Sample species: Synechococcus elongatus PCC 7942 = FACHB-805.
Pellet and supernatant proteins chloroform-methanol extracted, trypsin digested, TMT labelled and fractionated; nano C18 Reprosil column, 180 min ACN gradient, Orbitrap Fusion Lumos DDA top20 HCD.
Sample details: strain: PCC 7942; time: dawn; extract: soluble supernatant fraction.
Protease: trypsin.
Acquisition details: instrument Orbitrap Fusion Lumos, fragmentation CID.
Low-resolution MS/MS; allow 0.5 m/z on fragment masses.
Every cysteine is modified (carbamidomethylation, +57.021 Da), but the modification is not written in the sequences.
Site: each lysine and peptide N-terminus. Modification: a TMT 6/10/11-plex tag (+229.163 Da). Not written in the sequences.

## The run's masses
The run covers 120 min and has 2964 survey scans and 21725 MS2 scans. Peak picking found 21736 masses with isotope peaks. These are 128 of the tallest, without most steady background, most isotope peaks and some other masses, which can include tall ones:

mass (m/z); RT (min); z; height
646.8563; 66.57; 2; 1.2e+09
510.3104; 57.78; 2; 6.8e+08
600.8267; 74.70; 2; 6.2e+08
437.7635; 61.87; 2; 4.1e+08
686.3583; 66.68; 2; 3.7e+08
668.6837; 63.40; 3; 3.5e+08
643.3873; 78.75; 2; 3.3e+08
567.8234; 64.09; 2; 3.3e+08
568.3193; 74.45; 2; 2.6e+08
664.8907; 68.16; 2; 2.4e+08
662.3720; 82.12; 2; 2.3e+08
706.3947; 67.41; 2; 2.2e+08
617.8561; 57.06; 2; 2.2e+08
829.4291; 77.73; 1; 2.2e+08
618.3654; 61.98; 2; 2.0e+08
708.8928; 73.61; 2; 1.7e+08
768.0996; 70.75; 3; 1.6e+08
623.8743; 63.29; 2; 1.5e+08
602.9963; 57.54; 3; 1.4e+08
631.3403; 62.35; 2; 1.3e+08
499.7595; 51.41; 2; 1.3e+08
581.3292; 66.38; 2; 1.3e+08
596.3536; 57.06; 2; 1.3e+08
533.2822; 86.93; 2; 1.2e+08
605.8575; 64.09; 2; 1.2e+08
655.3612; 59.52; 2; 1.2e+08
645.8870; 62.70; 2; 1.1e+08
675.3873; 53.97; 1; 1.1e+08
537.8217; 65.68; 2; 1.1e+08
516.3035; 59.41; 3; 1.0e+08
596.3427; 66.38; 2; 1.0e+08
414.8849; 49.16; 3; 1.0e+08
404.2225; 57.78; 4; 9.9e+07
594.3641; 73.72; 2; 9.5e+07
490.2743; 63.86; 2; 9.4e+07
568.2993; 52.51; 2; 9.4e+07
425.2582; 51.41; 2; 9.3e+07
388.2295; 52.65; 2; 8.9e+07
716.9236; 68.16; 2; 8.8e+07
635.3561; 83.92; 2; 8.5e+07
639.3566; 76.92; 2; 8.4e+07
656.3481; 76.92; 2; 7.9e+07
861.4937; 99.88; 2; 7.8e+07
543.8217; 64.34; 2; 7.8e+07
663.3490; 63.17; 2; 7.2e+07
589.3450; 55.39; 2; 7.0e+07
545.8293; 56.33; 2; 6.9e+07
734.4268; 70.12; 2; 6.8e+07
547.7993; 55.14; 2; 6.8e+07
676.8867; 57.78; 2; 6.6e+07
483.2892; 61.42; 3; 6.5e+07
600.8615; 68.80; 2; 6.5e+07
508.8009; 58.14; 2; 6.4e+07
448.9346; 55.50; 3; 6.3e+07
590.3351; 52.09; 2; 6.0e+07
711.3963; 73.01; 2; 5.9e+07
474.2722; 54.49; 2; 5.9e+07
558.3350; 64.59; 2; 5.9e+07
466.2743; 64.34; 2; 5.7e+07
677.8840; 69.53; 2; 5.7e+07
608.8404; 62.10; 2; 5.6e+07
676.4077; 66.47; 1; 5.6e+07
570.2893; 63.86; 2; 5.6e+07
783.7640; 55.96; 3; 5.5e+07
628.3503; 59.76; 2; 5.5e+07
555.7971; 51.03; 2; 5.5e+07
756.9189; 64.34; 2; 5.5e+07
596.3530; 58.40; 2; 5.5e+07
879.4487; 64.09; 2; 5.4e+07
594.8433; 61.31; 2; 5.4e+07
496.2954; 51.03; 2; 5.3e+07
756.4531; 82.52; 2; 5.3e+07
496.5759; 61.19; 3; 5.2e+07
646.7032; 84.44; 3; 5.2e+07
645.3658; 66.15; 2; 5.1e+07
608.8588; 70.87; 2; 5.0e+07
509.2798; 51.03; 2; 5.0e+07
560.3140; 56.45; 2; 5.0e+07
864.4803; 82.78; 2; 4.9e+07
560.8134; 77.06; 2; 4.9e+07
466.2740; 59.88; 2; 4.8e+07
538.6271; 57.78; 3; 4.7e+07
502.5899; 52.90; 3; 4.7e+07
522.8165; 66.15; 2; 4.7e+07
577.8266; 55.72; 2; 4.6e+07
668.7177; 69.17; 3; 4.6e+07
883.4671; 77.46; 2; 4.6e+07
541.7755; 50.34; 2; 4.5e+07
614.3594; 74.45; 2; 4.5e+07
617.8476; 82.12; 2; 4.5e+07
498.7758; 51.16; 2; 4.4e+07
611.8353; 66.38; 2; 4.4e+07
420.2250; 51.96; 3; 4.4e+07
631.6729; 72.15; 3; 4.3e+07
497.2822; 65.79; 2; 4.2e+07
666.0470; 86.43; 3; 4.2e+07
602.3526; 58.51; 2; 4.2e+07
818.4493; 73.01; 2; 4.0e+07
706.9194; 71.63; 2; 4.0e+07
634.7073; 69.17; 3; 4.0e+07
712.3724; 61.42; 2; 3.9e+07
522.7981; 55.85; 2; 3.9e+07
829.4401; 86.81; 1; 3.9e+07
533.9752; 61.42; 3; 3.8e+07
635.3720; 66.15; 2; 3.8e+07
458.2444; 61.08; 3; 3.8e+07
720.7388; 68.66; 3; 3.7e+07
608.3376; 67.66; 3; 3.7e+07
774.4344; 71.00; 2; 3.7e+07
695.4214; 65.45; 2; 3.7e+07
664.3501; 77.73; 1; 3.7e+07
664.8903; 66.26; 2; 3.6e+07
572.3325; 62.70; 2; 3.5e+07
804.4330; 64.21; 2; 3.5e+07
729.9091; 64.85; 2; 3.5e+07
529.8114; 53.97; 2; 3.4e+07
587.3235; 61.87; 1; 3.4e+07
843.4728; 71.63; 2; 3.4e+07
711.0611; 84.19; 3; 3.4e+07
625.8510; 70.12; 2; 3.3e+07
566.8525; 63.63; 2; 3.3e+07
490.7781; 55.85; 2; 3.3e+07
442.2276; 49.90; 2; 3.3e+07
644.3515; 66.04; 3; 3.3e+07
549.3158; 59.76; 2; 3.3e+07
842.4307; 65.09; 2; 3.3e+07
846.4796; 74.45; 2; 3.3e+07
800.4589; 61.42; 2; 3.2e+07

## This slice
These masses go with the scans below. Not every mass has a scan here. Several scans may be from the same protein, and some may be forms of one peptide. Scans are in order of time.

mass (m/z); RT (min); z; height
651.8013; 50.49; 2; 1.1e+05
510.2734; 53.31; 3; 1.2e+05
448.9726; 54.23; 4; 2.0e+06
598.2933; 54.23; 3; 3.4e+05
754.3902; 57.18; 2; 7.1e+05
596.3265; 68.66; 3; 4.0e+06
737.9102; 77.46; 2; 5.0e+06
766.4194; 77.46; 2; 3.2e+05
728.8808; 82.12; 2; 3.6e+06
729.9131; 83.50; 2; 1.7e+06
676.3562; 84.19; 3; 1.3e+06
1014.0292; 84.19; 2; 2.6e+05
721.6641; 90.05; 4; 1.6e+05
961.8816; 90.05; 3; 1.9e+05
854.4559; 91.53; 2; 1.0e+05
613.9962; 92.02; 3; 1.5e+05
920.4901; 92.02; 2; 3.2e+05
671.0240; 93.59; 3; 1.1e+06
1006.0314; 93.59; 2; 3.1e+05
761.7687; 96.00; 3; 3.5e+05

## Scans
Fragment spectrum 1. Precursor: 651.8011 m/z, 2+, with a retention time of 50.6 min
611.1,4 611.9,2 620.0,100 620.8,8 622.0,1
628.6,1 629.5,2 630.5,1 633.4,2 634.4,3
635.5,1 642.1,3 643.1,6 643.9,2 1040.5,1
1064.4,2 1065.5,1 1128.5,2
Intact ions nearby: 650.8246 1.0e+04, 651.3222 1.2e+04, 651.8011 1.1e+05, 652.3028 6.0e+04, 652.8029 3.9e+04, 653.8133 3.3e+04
First choice: NNM(ox)SAYSDR
Confidence in the match: very likely
Fragment assignments: y5 at 611.1, b8 at 1128.5, precursor-H2O^2 at 643.1

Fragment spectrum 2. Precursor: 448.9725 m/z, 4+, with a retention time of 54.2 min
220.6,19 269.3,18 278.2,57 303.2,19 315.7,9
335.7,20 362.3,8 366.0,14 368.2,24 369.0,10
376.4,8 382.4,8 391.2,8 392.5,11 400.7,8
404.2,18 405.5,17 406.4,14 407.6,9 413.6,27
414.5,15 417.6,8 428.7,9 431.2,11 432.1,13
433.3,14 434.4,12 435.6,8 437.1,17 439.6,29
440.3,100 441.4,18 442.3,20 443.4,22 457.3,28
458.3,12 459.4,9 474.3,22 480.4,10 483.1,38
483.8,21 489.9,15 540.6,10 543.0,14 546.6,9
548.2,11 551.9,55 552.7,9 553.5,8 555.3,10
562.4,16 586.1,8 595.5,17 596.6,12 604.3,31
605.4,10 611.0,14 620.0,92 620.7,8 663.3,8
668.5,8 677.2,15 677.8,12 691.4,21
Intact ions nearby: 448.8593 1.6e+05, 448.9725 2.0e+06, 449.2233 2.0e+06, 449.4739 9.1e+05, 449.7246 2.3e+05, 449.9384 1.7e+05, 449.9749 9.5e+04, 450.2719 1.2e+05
First choice: LNFSHGTHDDHQR
Confidence in the match: near certain
Fragment assignments: y2 at 303.2, y3 at 440.3, y4 at 555.3, y4^2 at 278.2, y6^2 at 404.2, y8^2 at 483.1, y9^2 at 551.9, b2 at 457.3, b3 at 604.3, b4 at 691.4, b6^2 at 443.4, b8^2 at 562.4, b9^2 at 620.0, a4 at 663.3, y3 M+1 at 441.4, b2 M+1 at 458.3, b3 M+1 at 605.4

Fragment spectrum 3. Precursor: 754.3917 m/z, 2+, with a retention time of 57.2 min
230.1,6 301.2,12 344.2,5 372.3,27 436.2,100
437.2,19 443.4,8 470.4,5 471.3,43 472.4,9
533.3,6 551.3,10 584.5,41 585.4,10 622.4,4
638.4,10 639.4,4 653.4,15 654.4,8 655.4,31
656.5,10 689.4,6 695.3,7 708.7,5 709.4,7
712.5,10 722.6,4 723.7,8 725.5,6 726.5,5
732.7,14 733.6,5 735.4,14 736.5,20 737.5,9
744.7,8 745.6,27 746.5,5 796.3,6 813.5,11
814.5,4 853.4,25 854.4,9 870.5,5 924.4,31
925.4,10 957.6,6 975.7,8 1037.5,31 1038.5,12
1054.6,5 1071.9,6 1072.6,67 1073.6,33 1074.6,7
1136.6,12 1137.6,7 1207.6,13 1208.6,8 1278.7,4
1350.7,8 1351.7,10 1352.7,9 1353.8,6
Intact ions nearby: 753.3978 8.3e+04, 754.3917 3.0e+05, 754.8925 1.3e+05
First choice: AAVIAGTGSN(deam)CTR
Confidence in the match: near certain
Fragment assignments: y3 at 436.2, y4 at 551.3, y6 at 695.3, y7 at 796.3, y8 at 853.4, y9 at 924.4, y10 at 1037.5, y11 at 1136.6, y12 at 1207.6, b1 at 301.2, b2 at 372.3, b3 at 471.3, b4 at 584.5, b5 at 655.4, b6 at 712.5, b7 at 813.5, b8 at 870.5, b9 at 957.6, b10 at 1072.6, y4-H2O at 533.3, b10-H2O at 1054.6, a2 at 344.2, a3 at 443.4, y5 or b5-NH3 at 638.4, precursor-H2O^2 at 745.6, y3 M+1 at 437.2, b3 M+1 at 472.4, b4 M+1 at 585.4, b5 M+1 at 656.5, b7 M+1 at 814.5, y8 M+1 at 854.4, y9 M+1 at 925.4, y10 M+1 at 1038.5, b10 M+1 at 1073.6, y11 M+1 at 1137.6, y12 M+1 at 1208.6

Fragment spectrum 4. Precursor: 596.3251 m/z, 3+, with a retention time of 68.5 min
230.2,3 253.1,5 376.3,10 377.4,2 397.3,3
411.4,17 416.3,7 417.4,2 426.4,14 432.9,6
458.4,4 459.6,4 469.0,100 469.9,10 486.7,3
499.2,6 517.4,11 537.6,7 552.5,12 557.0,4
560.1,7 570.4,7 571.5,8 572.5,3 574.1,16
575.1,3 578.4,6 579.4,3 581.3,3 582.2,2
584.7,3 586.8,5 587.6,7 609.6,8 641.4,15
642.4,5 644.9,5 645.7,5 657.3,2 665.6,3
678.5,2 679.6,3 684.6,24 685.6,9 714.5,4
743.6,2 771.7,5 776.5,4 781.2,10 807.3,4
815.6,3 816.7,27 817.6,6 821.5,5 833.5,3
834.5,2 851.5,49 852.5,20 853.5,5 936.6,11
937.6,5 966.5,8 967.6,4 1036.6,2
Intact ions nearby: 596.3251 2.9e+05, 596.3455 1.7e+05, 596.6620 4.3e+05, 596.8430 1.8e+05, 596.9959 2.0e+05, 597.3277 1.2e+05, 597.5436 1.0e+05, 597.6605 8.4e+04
First choice: VEILHDPIAASQGAH
Confidence in the match: near certain
Fragment assignments: y6 at 570.4, y7 at 641.4, y9 at 851.5, y9^2 at 426.4, y10 at 966.5, y11^2 at 552.5, y13^2 at 665.6, b2 at 458.4, b3 at 571.5, b4 at 684.6, b5^2 at 411.4, b6 at 936.6, b6^2 at 469.0, b7^2 at 517.4, b8^2 at 574.1, b10^2 at 644.9, b13^2 at 781.2, b14^2 at 816.7, y9-H2O at 833.5, b3 M+1 at 572.5, y7 M+1 at 642.4, b4 M+1 at 685.6, y9 M+1 at 852.5, b6 M+1 at 937.6, y10 M+1 at 967.6

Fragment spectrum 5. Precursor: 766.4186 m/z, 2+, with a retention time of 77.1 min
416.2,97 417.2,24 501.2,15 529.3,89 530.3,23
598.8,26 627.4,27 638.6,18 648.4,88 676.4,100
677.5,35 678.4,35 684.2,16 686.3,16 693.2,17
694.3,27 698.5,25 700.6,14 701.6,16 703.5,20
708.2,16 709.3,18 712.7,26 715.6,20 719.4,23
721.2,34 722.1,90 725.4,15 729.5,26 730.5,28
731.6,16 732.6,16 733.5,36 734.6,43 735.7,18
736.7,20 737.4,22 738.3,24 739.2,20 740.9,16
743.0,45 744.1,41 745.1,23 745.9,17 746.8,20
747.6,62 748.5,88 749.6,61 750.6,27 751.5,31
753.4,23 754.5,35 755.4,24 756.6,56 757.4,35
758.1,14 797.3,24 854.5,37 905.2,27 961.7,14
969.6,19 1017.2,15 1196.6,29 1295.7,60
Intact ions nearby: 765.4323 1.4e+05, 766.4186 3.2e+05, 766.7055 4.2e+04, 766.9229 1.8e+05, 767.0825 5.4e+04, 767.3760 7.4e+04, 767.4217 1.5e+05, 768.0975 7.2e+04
First choice: GQVINIDGGLVM(ox)A
Confidence in the match: toss-up
Fragment assignments: y7 at 678.4, b4 at 627.4, b6 at 854.5, b7 at 969.6, b10 at 1196.6, b11 at 1295.7

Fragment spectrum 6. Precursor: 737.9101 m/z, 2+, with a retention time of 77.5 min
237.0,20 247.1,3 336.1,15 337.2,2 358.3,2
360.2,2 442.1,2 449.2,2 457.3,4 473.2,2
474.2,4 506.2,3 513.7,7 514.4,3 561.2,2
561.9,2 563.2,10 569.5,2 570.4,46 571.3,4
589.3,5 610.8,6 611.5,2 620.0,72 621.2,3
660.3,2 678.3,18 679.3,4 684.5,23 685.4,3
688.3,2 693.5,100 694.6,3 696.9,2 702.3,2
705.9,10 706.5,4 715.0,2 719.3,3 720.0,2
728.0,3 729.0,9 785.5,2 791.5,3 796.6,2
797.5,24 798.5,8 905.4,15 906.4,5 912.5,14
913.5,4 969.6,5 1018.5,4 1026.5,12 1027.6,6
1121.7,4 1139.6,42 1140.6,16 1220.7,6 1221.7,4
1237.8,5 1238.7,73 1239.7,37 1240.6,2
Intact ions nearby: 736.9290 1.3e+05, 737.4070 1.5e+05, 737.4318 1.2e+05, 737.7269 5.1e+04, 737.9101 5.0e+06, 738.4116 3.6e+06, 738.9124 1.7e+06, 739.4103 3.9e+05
First choice: QVINIDGGLVM(ox)A
Confidence in the match: near certain
Fragment assignments: y2 at 237.0, y3 at 336.1, y4 at 449.2, y5 at 506.2, y6 at 563.2, y7 at 678.3, y8 at 791.5, y9 at 905.4, y10 at 1018.5, b1 at 358.3, b2 at 457.3, b3 at 570.4, b4 at 684.5, b5 at 797.5, b6 at 912.5, b7 at 969.6, b8 at 1026.5, b9 at 1139.6, b10 at 1238.7, y7-H2O at 660.3, b9-H2O at 1121.7, b10-H2O at 1220.7, precursor-H2O^2 at 729.0, b3 M+1 at 571.3, y7 M+1 at 679.3, b4 M+1 at 685.4, b5 M+1 at 798.5, y9 M+1 at 906.4, b6 M+1 at 913.5, b8 M+1 at 1027.6, b9 M+1 at 1140.6, b10 M+1 at 1239.7

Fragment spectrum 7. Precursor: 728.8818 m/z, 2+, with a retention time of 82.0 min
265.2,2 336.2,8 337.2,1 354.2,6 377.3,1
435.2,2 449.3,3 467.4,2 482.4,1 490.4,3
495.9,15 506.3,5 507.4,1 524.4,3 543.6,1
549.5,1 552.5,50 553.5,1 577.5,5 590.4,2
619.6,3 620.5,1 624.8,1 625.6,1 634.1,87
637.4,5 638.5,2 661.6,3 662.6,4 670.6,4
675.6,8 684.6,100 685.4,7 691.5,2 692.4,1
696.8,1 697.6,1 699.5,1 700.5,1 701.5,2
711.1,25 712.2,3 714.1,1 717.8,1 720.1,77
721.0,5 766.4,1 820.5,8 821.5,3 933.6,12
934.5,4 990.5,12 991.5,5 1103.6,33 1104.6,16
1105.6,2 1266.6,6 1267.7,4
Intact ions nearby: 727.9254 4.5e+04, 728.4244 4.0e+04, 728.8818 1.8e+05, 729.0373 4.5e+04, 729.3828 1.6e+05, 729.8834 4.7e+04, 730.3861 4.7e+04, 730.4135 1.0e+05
First choice: SCLTELGLYTA
Confidence in the match: near certain
Fragment assignments: y3 at 354.2, y5 at 524.4, y6 at 637.4, b4 at 691.5, b5 at 820.5, b6 at 933.6, b7 at 990.5, b8 at 1103.6, b9 at 1266.6, y3-H2O at 336.2, y5-H2O at 506.3, precursor-H2O^2 at 720.1, y5-H2O M+1 at 507.4, y6 M+1 at 638.5, b4 M+1 at 692.4, b5 M+1 at 821.5, b6 M+1 at 934.5, b7 M+1 at 991.5, b8 M+1 at 1104.6, b9 M+1 at 1267.7

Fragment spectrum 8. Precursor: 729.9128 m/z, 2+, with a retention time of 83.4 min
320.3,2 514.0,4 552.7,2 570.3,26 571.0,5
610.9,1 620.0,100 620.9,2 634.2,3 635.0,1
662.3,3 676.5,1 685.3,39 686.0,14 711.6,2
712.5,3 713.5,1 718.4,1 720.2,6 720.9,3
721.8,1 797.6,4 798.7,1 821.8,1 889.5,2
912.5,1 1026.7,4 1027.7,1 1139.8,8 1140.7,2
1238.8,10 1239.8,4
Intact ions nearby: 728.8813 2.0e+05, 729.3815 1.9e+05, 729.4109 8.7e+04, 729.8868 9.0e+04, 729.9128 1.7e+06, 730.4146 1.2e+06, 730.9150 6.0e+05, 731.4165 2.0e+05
Compared with scan 6, this peptide measures about 15.99 Da lighter. Shared peaks include that scan's b3, b5, b8, b9 and b10. Moved by the same mass: that scan's y3 to 320.3, y7 to 662.3.
First choice: QVINIDGGLVMA
Confidence in the match: near certain
Fragment assignments: y3 at 320.3, y7 at 662.3, b3 at 570.3, b5 at 797.6, b8 at 1026.7, b9 at 1139.8, b10 at 1238.8, precursor-H2O^2 at 720.9, b5 M+1 at 798.7, b8 M+1 at 1027.7, b9 M+1 at 1140.7, b10 M+1 at 1239.8

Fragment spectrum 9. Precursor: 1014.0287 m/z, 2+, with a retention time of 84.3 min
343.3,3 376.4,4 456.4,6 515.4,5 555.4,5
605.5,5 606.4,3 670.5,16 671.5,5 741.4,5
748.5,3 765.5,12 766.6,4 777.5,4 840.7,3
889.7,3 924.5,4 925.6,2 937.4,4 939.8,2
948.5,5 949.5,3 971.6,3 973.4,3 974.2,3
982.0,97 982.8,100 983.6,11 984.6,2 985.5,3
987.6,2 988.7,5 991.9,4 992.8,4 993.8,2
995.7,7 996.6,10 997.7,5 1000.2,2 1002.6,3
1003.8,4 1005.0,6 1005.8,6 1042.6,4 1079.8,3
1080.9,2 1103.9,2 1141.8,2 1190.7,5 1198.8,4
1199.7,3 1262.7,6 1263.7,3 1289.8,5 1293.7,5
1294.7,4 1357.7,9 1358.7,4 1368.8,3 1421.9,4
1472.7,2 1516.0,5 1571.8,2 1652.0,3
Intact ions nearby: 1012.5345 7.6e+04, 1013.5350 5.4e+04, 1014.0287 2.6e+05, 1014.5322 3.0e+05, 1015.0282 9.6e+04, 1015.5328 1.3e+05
First choice: LLVDCM(ox)LGDQTLFTR
Confidence in the match: very likely
Fragment assignments: y6 at 765.5, y11 at 1357.7, y12 at 1472.7, y13 at 1571.8, b1 at 343.3, b2 at 456.4, b3 at 555.4, b4 at 670.5, b9 at 1262.7, y6-NH3 at 748.5, b4 M+1 at 671.5, y6 M+1 at 766.6, b9 M+1 at 1263.7, y11 M+1 at 1358.7

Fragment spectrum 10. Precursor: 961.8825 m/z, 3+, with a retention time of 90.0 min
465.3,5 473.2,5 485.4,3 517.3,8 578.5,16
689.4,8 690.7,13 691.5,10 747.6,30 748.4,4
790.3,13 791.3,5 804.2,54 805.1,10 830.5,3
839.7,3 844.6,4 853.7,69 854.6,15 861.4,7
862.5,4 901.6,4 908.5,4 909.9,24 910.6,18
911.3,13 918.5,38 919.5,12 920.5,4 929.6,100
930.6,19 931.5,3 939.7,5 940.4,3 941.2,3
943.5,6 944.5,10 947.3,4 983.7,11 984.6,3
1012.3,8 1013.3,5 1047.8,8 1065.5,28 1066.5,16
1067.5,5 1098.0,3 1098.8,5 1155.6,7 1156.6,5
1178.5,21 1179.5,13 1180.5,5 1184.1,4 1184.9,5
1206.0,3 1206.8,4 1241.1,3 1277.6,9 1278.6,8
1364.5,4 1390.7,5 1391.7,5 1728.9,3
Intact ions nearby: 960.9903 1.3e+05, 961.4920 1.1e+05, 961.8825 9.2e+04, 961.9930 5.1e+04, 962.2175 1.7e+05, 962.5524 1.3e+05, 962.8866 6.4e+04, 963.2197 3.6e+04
First choice: QDKVPEPQILVIFGATGDLTQR
Confidence in the match: near certain
Fragment assignments: y4 at 517.3, y6 at 689.4, y7 at 790.3, y8 at 861.4, y9 at 918.5, y10 at 1065.5, y11 at 1178.5, y12 at 1277.6, y13 at 1390.7, y16 at 1728.9, y20^2 at 1206.0, b2 at 473.2, b3 at 830.5, b4^2 at 465.3, b6 at 1155.6, b6^2 at 578.5, b8^2 at 690.7, b9^2 at 747.6, b10^2 at 804.2, b11^2 at 853.7, b12^2 at 909.9, b13^2 at 983.7, b14^2 at 1012.3, b15^2 at 1047.8, b18^2 at 1184.1, y17^2 or b4 at 929.6, y7 M+1 at 791.3, y8 M+1 at 862.5, y9 M+1 at 919.5, y10 M+1 at 1066.5, b6 M+1 at 1156.6, y11 M+1 at 1179.5, y12 M+1 at 1278.6, y13 M+1 at 1391.7

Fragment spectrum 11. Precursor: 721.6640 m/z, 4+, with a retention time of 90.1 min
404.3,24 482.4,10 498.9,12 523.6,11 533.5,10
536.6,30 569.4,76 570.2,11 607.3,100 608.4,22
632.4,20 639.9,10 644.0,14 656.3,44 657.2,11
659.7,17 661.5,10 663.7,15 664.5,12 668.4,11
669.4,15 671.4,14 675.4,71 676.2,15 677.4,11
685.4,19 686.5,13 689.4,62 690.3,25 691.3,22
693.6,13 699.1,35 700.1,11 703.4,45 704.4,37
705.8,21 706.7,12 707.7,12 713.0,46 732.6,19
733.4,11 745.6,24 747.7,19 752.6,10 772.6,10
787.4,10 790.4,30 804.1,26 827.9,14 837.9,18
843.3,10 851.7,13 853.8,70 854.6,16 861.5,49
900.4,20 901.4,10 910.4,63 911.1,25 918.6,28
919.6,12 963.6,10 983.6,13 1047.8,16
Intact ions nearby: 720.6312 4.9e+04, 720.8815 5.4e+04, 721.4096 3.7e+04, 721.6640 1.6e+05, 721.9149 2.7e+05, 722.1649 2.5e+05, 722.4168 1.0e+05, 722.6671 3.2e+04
The same neutral mass as scan 10, at another charge and at about the same time. Recurring here: scan 10's b10^2, b11^2, b13^2, b15^2, y6, y7, y8 and y9.
First choice: QDKVPEPQILVIFGATGDLTQR
Confidence in the match: near certain
Fragment assignments: y3 at 404.3, y5 at 632.4, y6 at 689.4, y7 at 790.4, y8 at 861.5, y9 at 918.6, y14^2 at 752.6, b9^2 at 747.7, b10^2 at 804.1, b11^2 at 853.8, b12^2 at 910.4, b13^2 at 983.6, b15^2 at 1047.8, y6 M+1 at 690.3, y9 M+1 at 919.6

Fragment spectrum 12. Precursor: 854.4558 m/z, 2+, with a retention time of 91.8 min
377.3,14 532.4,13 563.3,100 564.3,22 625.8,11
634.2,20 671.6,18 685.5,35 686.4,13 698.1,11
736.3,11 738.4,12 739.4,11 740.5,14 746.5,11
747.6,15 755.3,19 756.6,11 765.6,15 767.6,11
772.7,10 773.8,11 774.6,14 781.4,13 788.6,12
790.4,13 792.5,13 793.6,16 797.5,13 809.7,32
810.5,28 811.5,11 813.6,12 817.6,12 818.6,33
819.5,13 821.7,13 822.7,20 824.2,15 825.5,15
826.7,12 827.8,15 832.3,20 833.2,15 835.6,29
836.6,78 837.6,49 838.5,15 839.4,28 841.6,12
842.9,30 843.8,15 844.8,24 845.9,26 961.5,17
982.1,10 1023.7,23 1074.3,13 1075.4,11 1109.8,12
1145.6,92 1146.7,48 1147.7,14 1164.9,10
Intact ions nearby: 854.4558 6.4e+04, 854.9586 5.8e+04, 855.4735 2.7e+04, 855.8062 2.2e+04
First choice: FAN(deam)AIFEPLWNR
Confidence in the match: toss-up
Fragment assignments: y5 at 685.5, y7 at 961.5, y9 at 1145.6, b1 at 377.3, b3 at 563.3, b4 at 634.2, b5 at 747.6, b7 at 1023.7, y6-NH3 at 797.5, b3 M+1 at 564.3, y5 M+1 at 686.4, y9 M+1 at 1146.7

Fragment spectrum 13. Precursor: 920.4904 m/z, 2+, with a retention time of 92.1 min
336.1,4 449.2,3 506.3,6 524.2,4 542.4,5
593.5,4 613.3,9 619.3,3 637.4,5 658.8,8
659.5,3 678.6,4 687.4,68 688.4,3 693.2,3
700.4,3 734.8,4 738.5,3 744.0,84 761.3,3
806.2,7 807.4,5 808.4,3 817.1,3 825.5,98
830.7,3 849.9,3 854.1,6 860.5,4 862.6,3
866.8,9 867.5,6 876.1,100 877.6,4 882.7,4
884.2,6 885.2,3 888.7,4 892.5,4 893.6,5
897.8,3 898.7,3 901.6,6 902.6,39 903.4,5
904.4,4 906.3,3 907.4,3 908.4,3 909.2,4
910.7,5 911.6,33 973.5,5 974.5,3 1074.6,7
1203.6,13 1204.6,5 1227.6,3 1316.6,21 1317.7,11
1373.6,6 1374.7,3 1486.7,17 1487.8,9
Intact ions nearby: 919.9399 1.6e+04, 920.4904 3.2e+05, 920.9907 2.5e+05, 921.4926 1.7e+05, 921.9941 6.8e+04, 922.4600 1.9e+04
Against scan 7, this peptide measures about 383.22 Da heavier. Shared peaks include that scan's y6. Moved by the same mass: that scan's b4 to 1074.6 (b8 here), b5 to 1203.6 (b9 here), b6 to 1316.6 (b10 here), b7 to 1373.6 (b11 here), b8 to 1486.7 (b12 here).
First choice: QALASCLTELGLYTA
Confidence in the match: near certain
Fragment assignments: y6 at 637.4, y8 at 867.5, y11 at 1227.6, b3 at 542.4, b4 at 613.3, b5 at 700.4, b6 at 860.5, b7 at 973.5, b8 at 1074.6, b9 at 1203.6, b10 at 1316.6, b11 at 1373.6, b12 at 1486.7, y3-H2O at 336.1, y4-H2O at 449.2, y6-H2O at 619.3, precursor-H2O^2 at 911.6, b7 M+1 at 974.5, b9 M+1 at 1204.6, b10 M+1 at 1317.7, b11 M+1 at 1374.7, b12 M+1 at 1487.8

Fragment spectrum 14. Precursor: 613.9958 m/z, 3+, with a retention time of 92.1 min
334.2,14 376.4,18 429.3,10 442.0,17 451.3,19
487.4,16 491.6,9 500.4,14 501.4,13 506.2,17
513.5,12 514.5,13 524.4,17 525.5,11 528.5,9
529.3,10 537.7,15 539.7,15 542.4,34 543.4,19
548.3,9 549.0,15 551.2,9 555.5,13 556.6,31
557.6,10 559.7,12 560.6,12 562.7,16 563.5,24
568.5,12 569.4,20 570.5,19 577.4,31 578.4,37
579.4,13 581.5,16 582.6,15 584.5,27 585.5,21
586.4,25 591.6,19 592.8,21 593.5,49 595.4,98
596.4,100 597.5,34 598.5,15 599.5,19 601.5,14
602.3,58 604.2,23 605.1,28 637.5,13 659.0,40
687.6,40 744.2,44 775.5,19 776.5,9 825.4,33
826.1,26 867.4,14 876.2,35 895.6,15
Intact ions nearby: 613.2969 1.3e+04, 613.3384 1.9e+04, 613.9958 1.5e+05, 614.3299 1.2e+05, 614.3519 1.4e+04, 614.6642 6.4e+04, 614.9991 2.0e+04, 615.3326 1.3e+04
The same neutral mass as scan 13, in a different charge state and at about the same time. The peaks in common include that scan's b3, y6 and y8.
First choice: QALASCLTELGLYTA
Confidence in the match: very likely
Fragment assignments: y6 at 637.5, y8 at 867.4, b2 at 429.3, b3 at 542.4, b7^2 at 487.4, b9^2 at 602.3, b10^2 at 659.0, b11^2 at 687.6, b12^2 at 744.2, b13^2 at 825.4, b14^2 at 876.2, b4-H2O at 595.4, b9-H2O^2 at 593.5, y5 or b3-H2O at 524.4

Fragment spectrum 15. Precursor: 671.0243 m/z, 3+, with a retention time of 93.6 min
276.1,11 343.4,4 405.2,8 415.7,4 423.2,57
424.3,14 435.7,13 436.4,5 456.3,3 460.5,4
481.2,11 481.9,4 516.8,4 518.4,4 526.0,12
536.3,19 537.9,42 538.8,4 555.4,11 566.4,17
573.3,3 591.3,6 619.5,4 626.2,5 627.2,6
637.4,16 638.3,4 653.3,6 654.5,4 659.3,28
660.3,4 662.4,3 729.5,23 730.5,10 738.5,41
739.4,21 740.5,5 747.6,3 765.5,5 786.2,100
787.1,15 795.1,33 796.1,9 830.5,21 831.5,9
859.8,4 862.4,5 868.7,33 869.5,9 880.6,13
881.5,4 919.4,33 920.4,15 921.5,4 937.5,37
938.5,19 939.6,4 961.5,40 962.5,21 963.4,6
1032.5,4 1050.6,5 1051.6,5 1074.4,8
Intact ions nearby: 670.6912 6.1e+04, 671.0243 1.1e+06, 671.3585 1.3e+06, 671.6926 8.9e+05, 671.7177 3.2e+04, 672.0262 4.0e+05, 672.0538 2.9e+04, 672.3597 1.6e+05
Against scan 9, the neutral mass is about 15.99 Da lighter. Shared peaks include that scan's b1, b2, b3 and y6.
First choice: LLVDCMLGDQTLFTR
Confidence in the match: near certain
Fragment assignments: y2 at 276.1, y3 at 423.2, y4 at 536.3, y5 at 637.4, y6 at 765.5, y8 at 937.5, y9 at 1050.6, y9^2 at 526.0, y10^2 at 591.3, b1 at 343.4, b2 at 456.3, b3 at 555.4, b5 at 830.5, b6 at 961.5, b7^2 at 537.9, b8^2 at 566.4, b11^2 at 738.5, b12^2 at 795.1, b13^2 at 868.7, b14^2 at 919.4, y3-H2O at 405.2, y4-H2O at 518.4, y7-H2O at 862.4, y9-H2O^2 at 516.8, b11-H2O^2 at 729.5, b12-H2O^2 at 786.2, y3 M+1 at 424.3, y5 M+1 at 638.3, b5 M+1 at 831.5, y8 M+1 at 938.5, b6 M+1 at 962.5, y9 M+1 at 1051.6

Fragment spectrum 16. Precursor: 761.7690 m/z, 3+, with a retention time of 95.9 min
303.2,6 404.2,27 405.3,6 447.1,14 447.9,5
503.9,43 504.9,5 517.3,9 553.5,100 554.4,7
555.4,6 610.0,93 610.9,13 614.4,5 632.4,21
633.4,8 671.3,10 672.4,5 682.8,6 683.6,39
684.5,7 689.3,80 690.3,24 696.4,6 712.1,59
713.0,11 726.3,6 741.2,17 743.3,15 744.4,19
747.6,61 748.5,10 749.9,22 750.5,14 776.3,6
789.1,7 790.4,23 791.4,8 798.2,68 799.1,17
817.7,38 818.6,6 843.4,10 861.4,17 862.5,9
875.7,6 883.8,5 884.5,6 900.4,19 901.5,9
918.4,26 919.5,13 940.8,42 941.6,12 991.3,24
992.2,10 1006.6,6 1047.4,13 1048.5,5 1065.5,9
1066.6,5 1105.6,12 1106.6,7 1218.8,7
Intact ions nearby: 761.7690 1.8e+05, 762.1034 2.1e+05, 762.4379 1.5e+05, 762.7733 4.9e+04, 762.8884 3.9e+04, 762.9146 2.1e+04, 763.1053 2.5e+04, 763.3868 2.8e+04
Against scan 10, the neutral mass is about 600.34 Da lighter. Recurring here: scan 10's y4, y6, y7, y8, y9 and y10. Moved by the same mass, divided by the ion's charge: scan 10's b6 to 555.4 (b3 here), b10^2 to 503.9 (b7^2 here), b11^2 to 553.5 (b8^2 here), b12^2 to 610.0 (b9^2 here), b13^2 to 683.6 (b10^2 here).
First choice: VPEPQILVIFGATGDLTQR
Confidence in the match: near certain
Fragment assignments: y2 at 303.2, y3 at 404.2, y4 at 517.3, y5 at 632.4, y6 at 689.3, y7 at 790.4, y8 at 861.4, y9 at 918.4, y10 at 1065.5, b3 at 555.4, b7 at 1006.6, b7^2 at 503.9, b8 at 1105.6, b8^2 at 553.5, b9 at 1218.8, b9^2 at 610.0, b10^2 at 683.6, b11^2 at 712.1, b12^2 at 747.6, b13^2 at 798.2, b16^2 at 940.8, b17^2 at 991.3, y5-H2O at 614.4, y6-H2O at 671.3, y8-H2O at 843.4, y9-H2O at 900.4, b13-H2O^2 at 789.1, b14-H2O^2 at 817.7, y3 M+1 at 405.3, y5 M+1 at 633.4, y6 M+1 at 690.3, y7 M+1 at 791.4, y8 M+1 at 862.5, y9-H2O M+1 at 901.5, y9 M+1 at 919.5, y10 M+1 at 1066.6, b8 M+1 at 1106.6

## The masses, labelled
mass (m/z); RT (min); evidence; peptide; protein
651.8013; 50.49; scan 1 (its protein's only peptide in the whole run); NNM(ox)SAYSDR; Cytochrome C6-2 (Q31K47) (rests on one peptide)
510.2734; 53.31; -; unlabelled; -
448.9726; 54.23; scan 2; LNFSHGTHDDHQR; Pyruvate kinase (Q31S39)
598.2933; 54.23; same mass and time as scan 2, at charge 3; LNFSHGTHDDHQR; Pyruvate kinase (Q31S39)
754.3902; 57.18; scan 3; AAVIAGTGSN(deam)CTR; dapA
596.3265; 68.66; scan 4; VEILHDPIAASQGAH; argF
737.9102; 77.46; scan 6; QVINIDGGLVM(ox)A; 3-oxoacyl-[acyl-carrier-protein] reductase (Q31QF3)
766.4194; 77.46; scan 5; GQVINIDGGLVM(ox)A (uncertain); 3-oxoacyl-[acyl-carrier-protein] reductase (Q31QF3), if the peptide is right
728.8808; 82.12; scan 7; SCLTELGLYTA; dapA
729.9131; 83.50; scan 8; QVINIDGGLVMA; 3-oxoacyl-[acyl-carrier-protein] reductase (Q31QF3)
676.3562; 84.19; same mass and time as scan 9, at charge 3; LLVDCM(ox)LGDQTLFTR; zwf
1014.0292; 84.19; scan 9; LLVDCM(ox)LGDQTLFTR; zwf
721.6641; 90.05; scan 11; QDKVPEPQILVIFGATGDLTQR; zwf
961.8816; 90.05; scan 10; QDKVPEPQILVIFGATGDLTQR; zwf
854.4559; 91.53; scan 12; FAN(deam)AIFEPLWNR (only a guess); zwf, if the peptide is right
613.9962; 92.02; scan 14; QALASCLTELGLYTA; dapA
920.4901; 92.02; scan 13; QALASCLTELGLYTA; dapA
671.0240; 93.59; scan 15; LLVDCMLGDQTLFTR; zwf
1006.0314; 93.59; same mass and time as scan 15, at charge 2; LLVDCMLGDQTLFTR; zwf
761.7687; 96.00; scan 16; VPEPQILVIFGATGDLTQR; zwf

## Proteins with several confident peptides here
- Scans 3, 7, 13 and 14: 3 peptides of 4-hydroxy-tetrahydrodipicolinate synthase (dapA, Q31M42). These scans cover residues 76-88 and 285-299 of its 299 residues.
- Scans 9, 10, 11, 15 and 16: 3 peptides of Glucose-6-phosphate 1-dehydrogenase (zwf, P29686). These scans cover residues 16-37 and 443-457 of its 511 residues. Scan 12 may belong here too.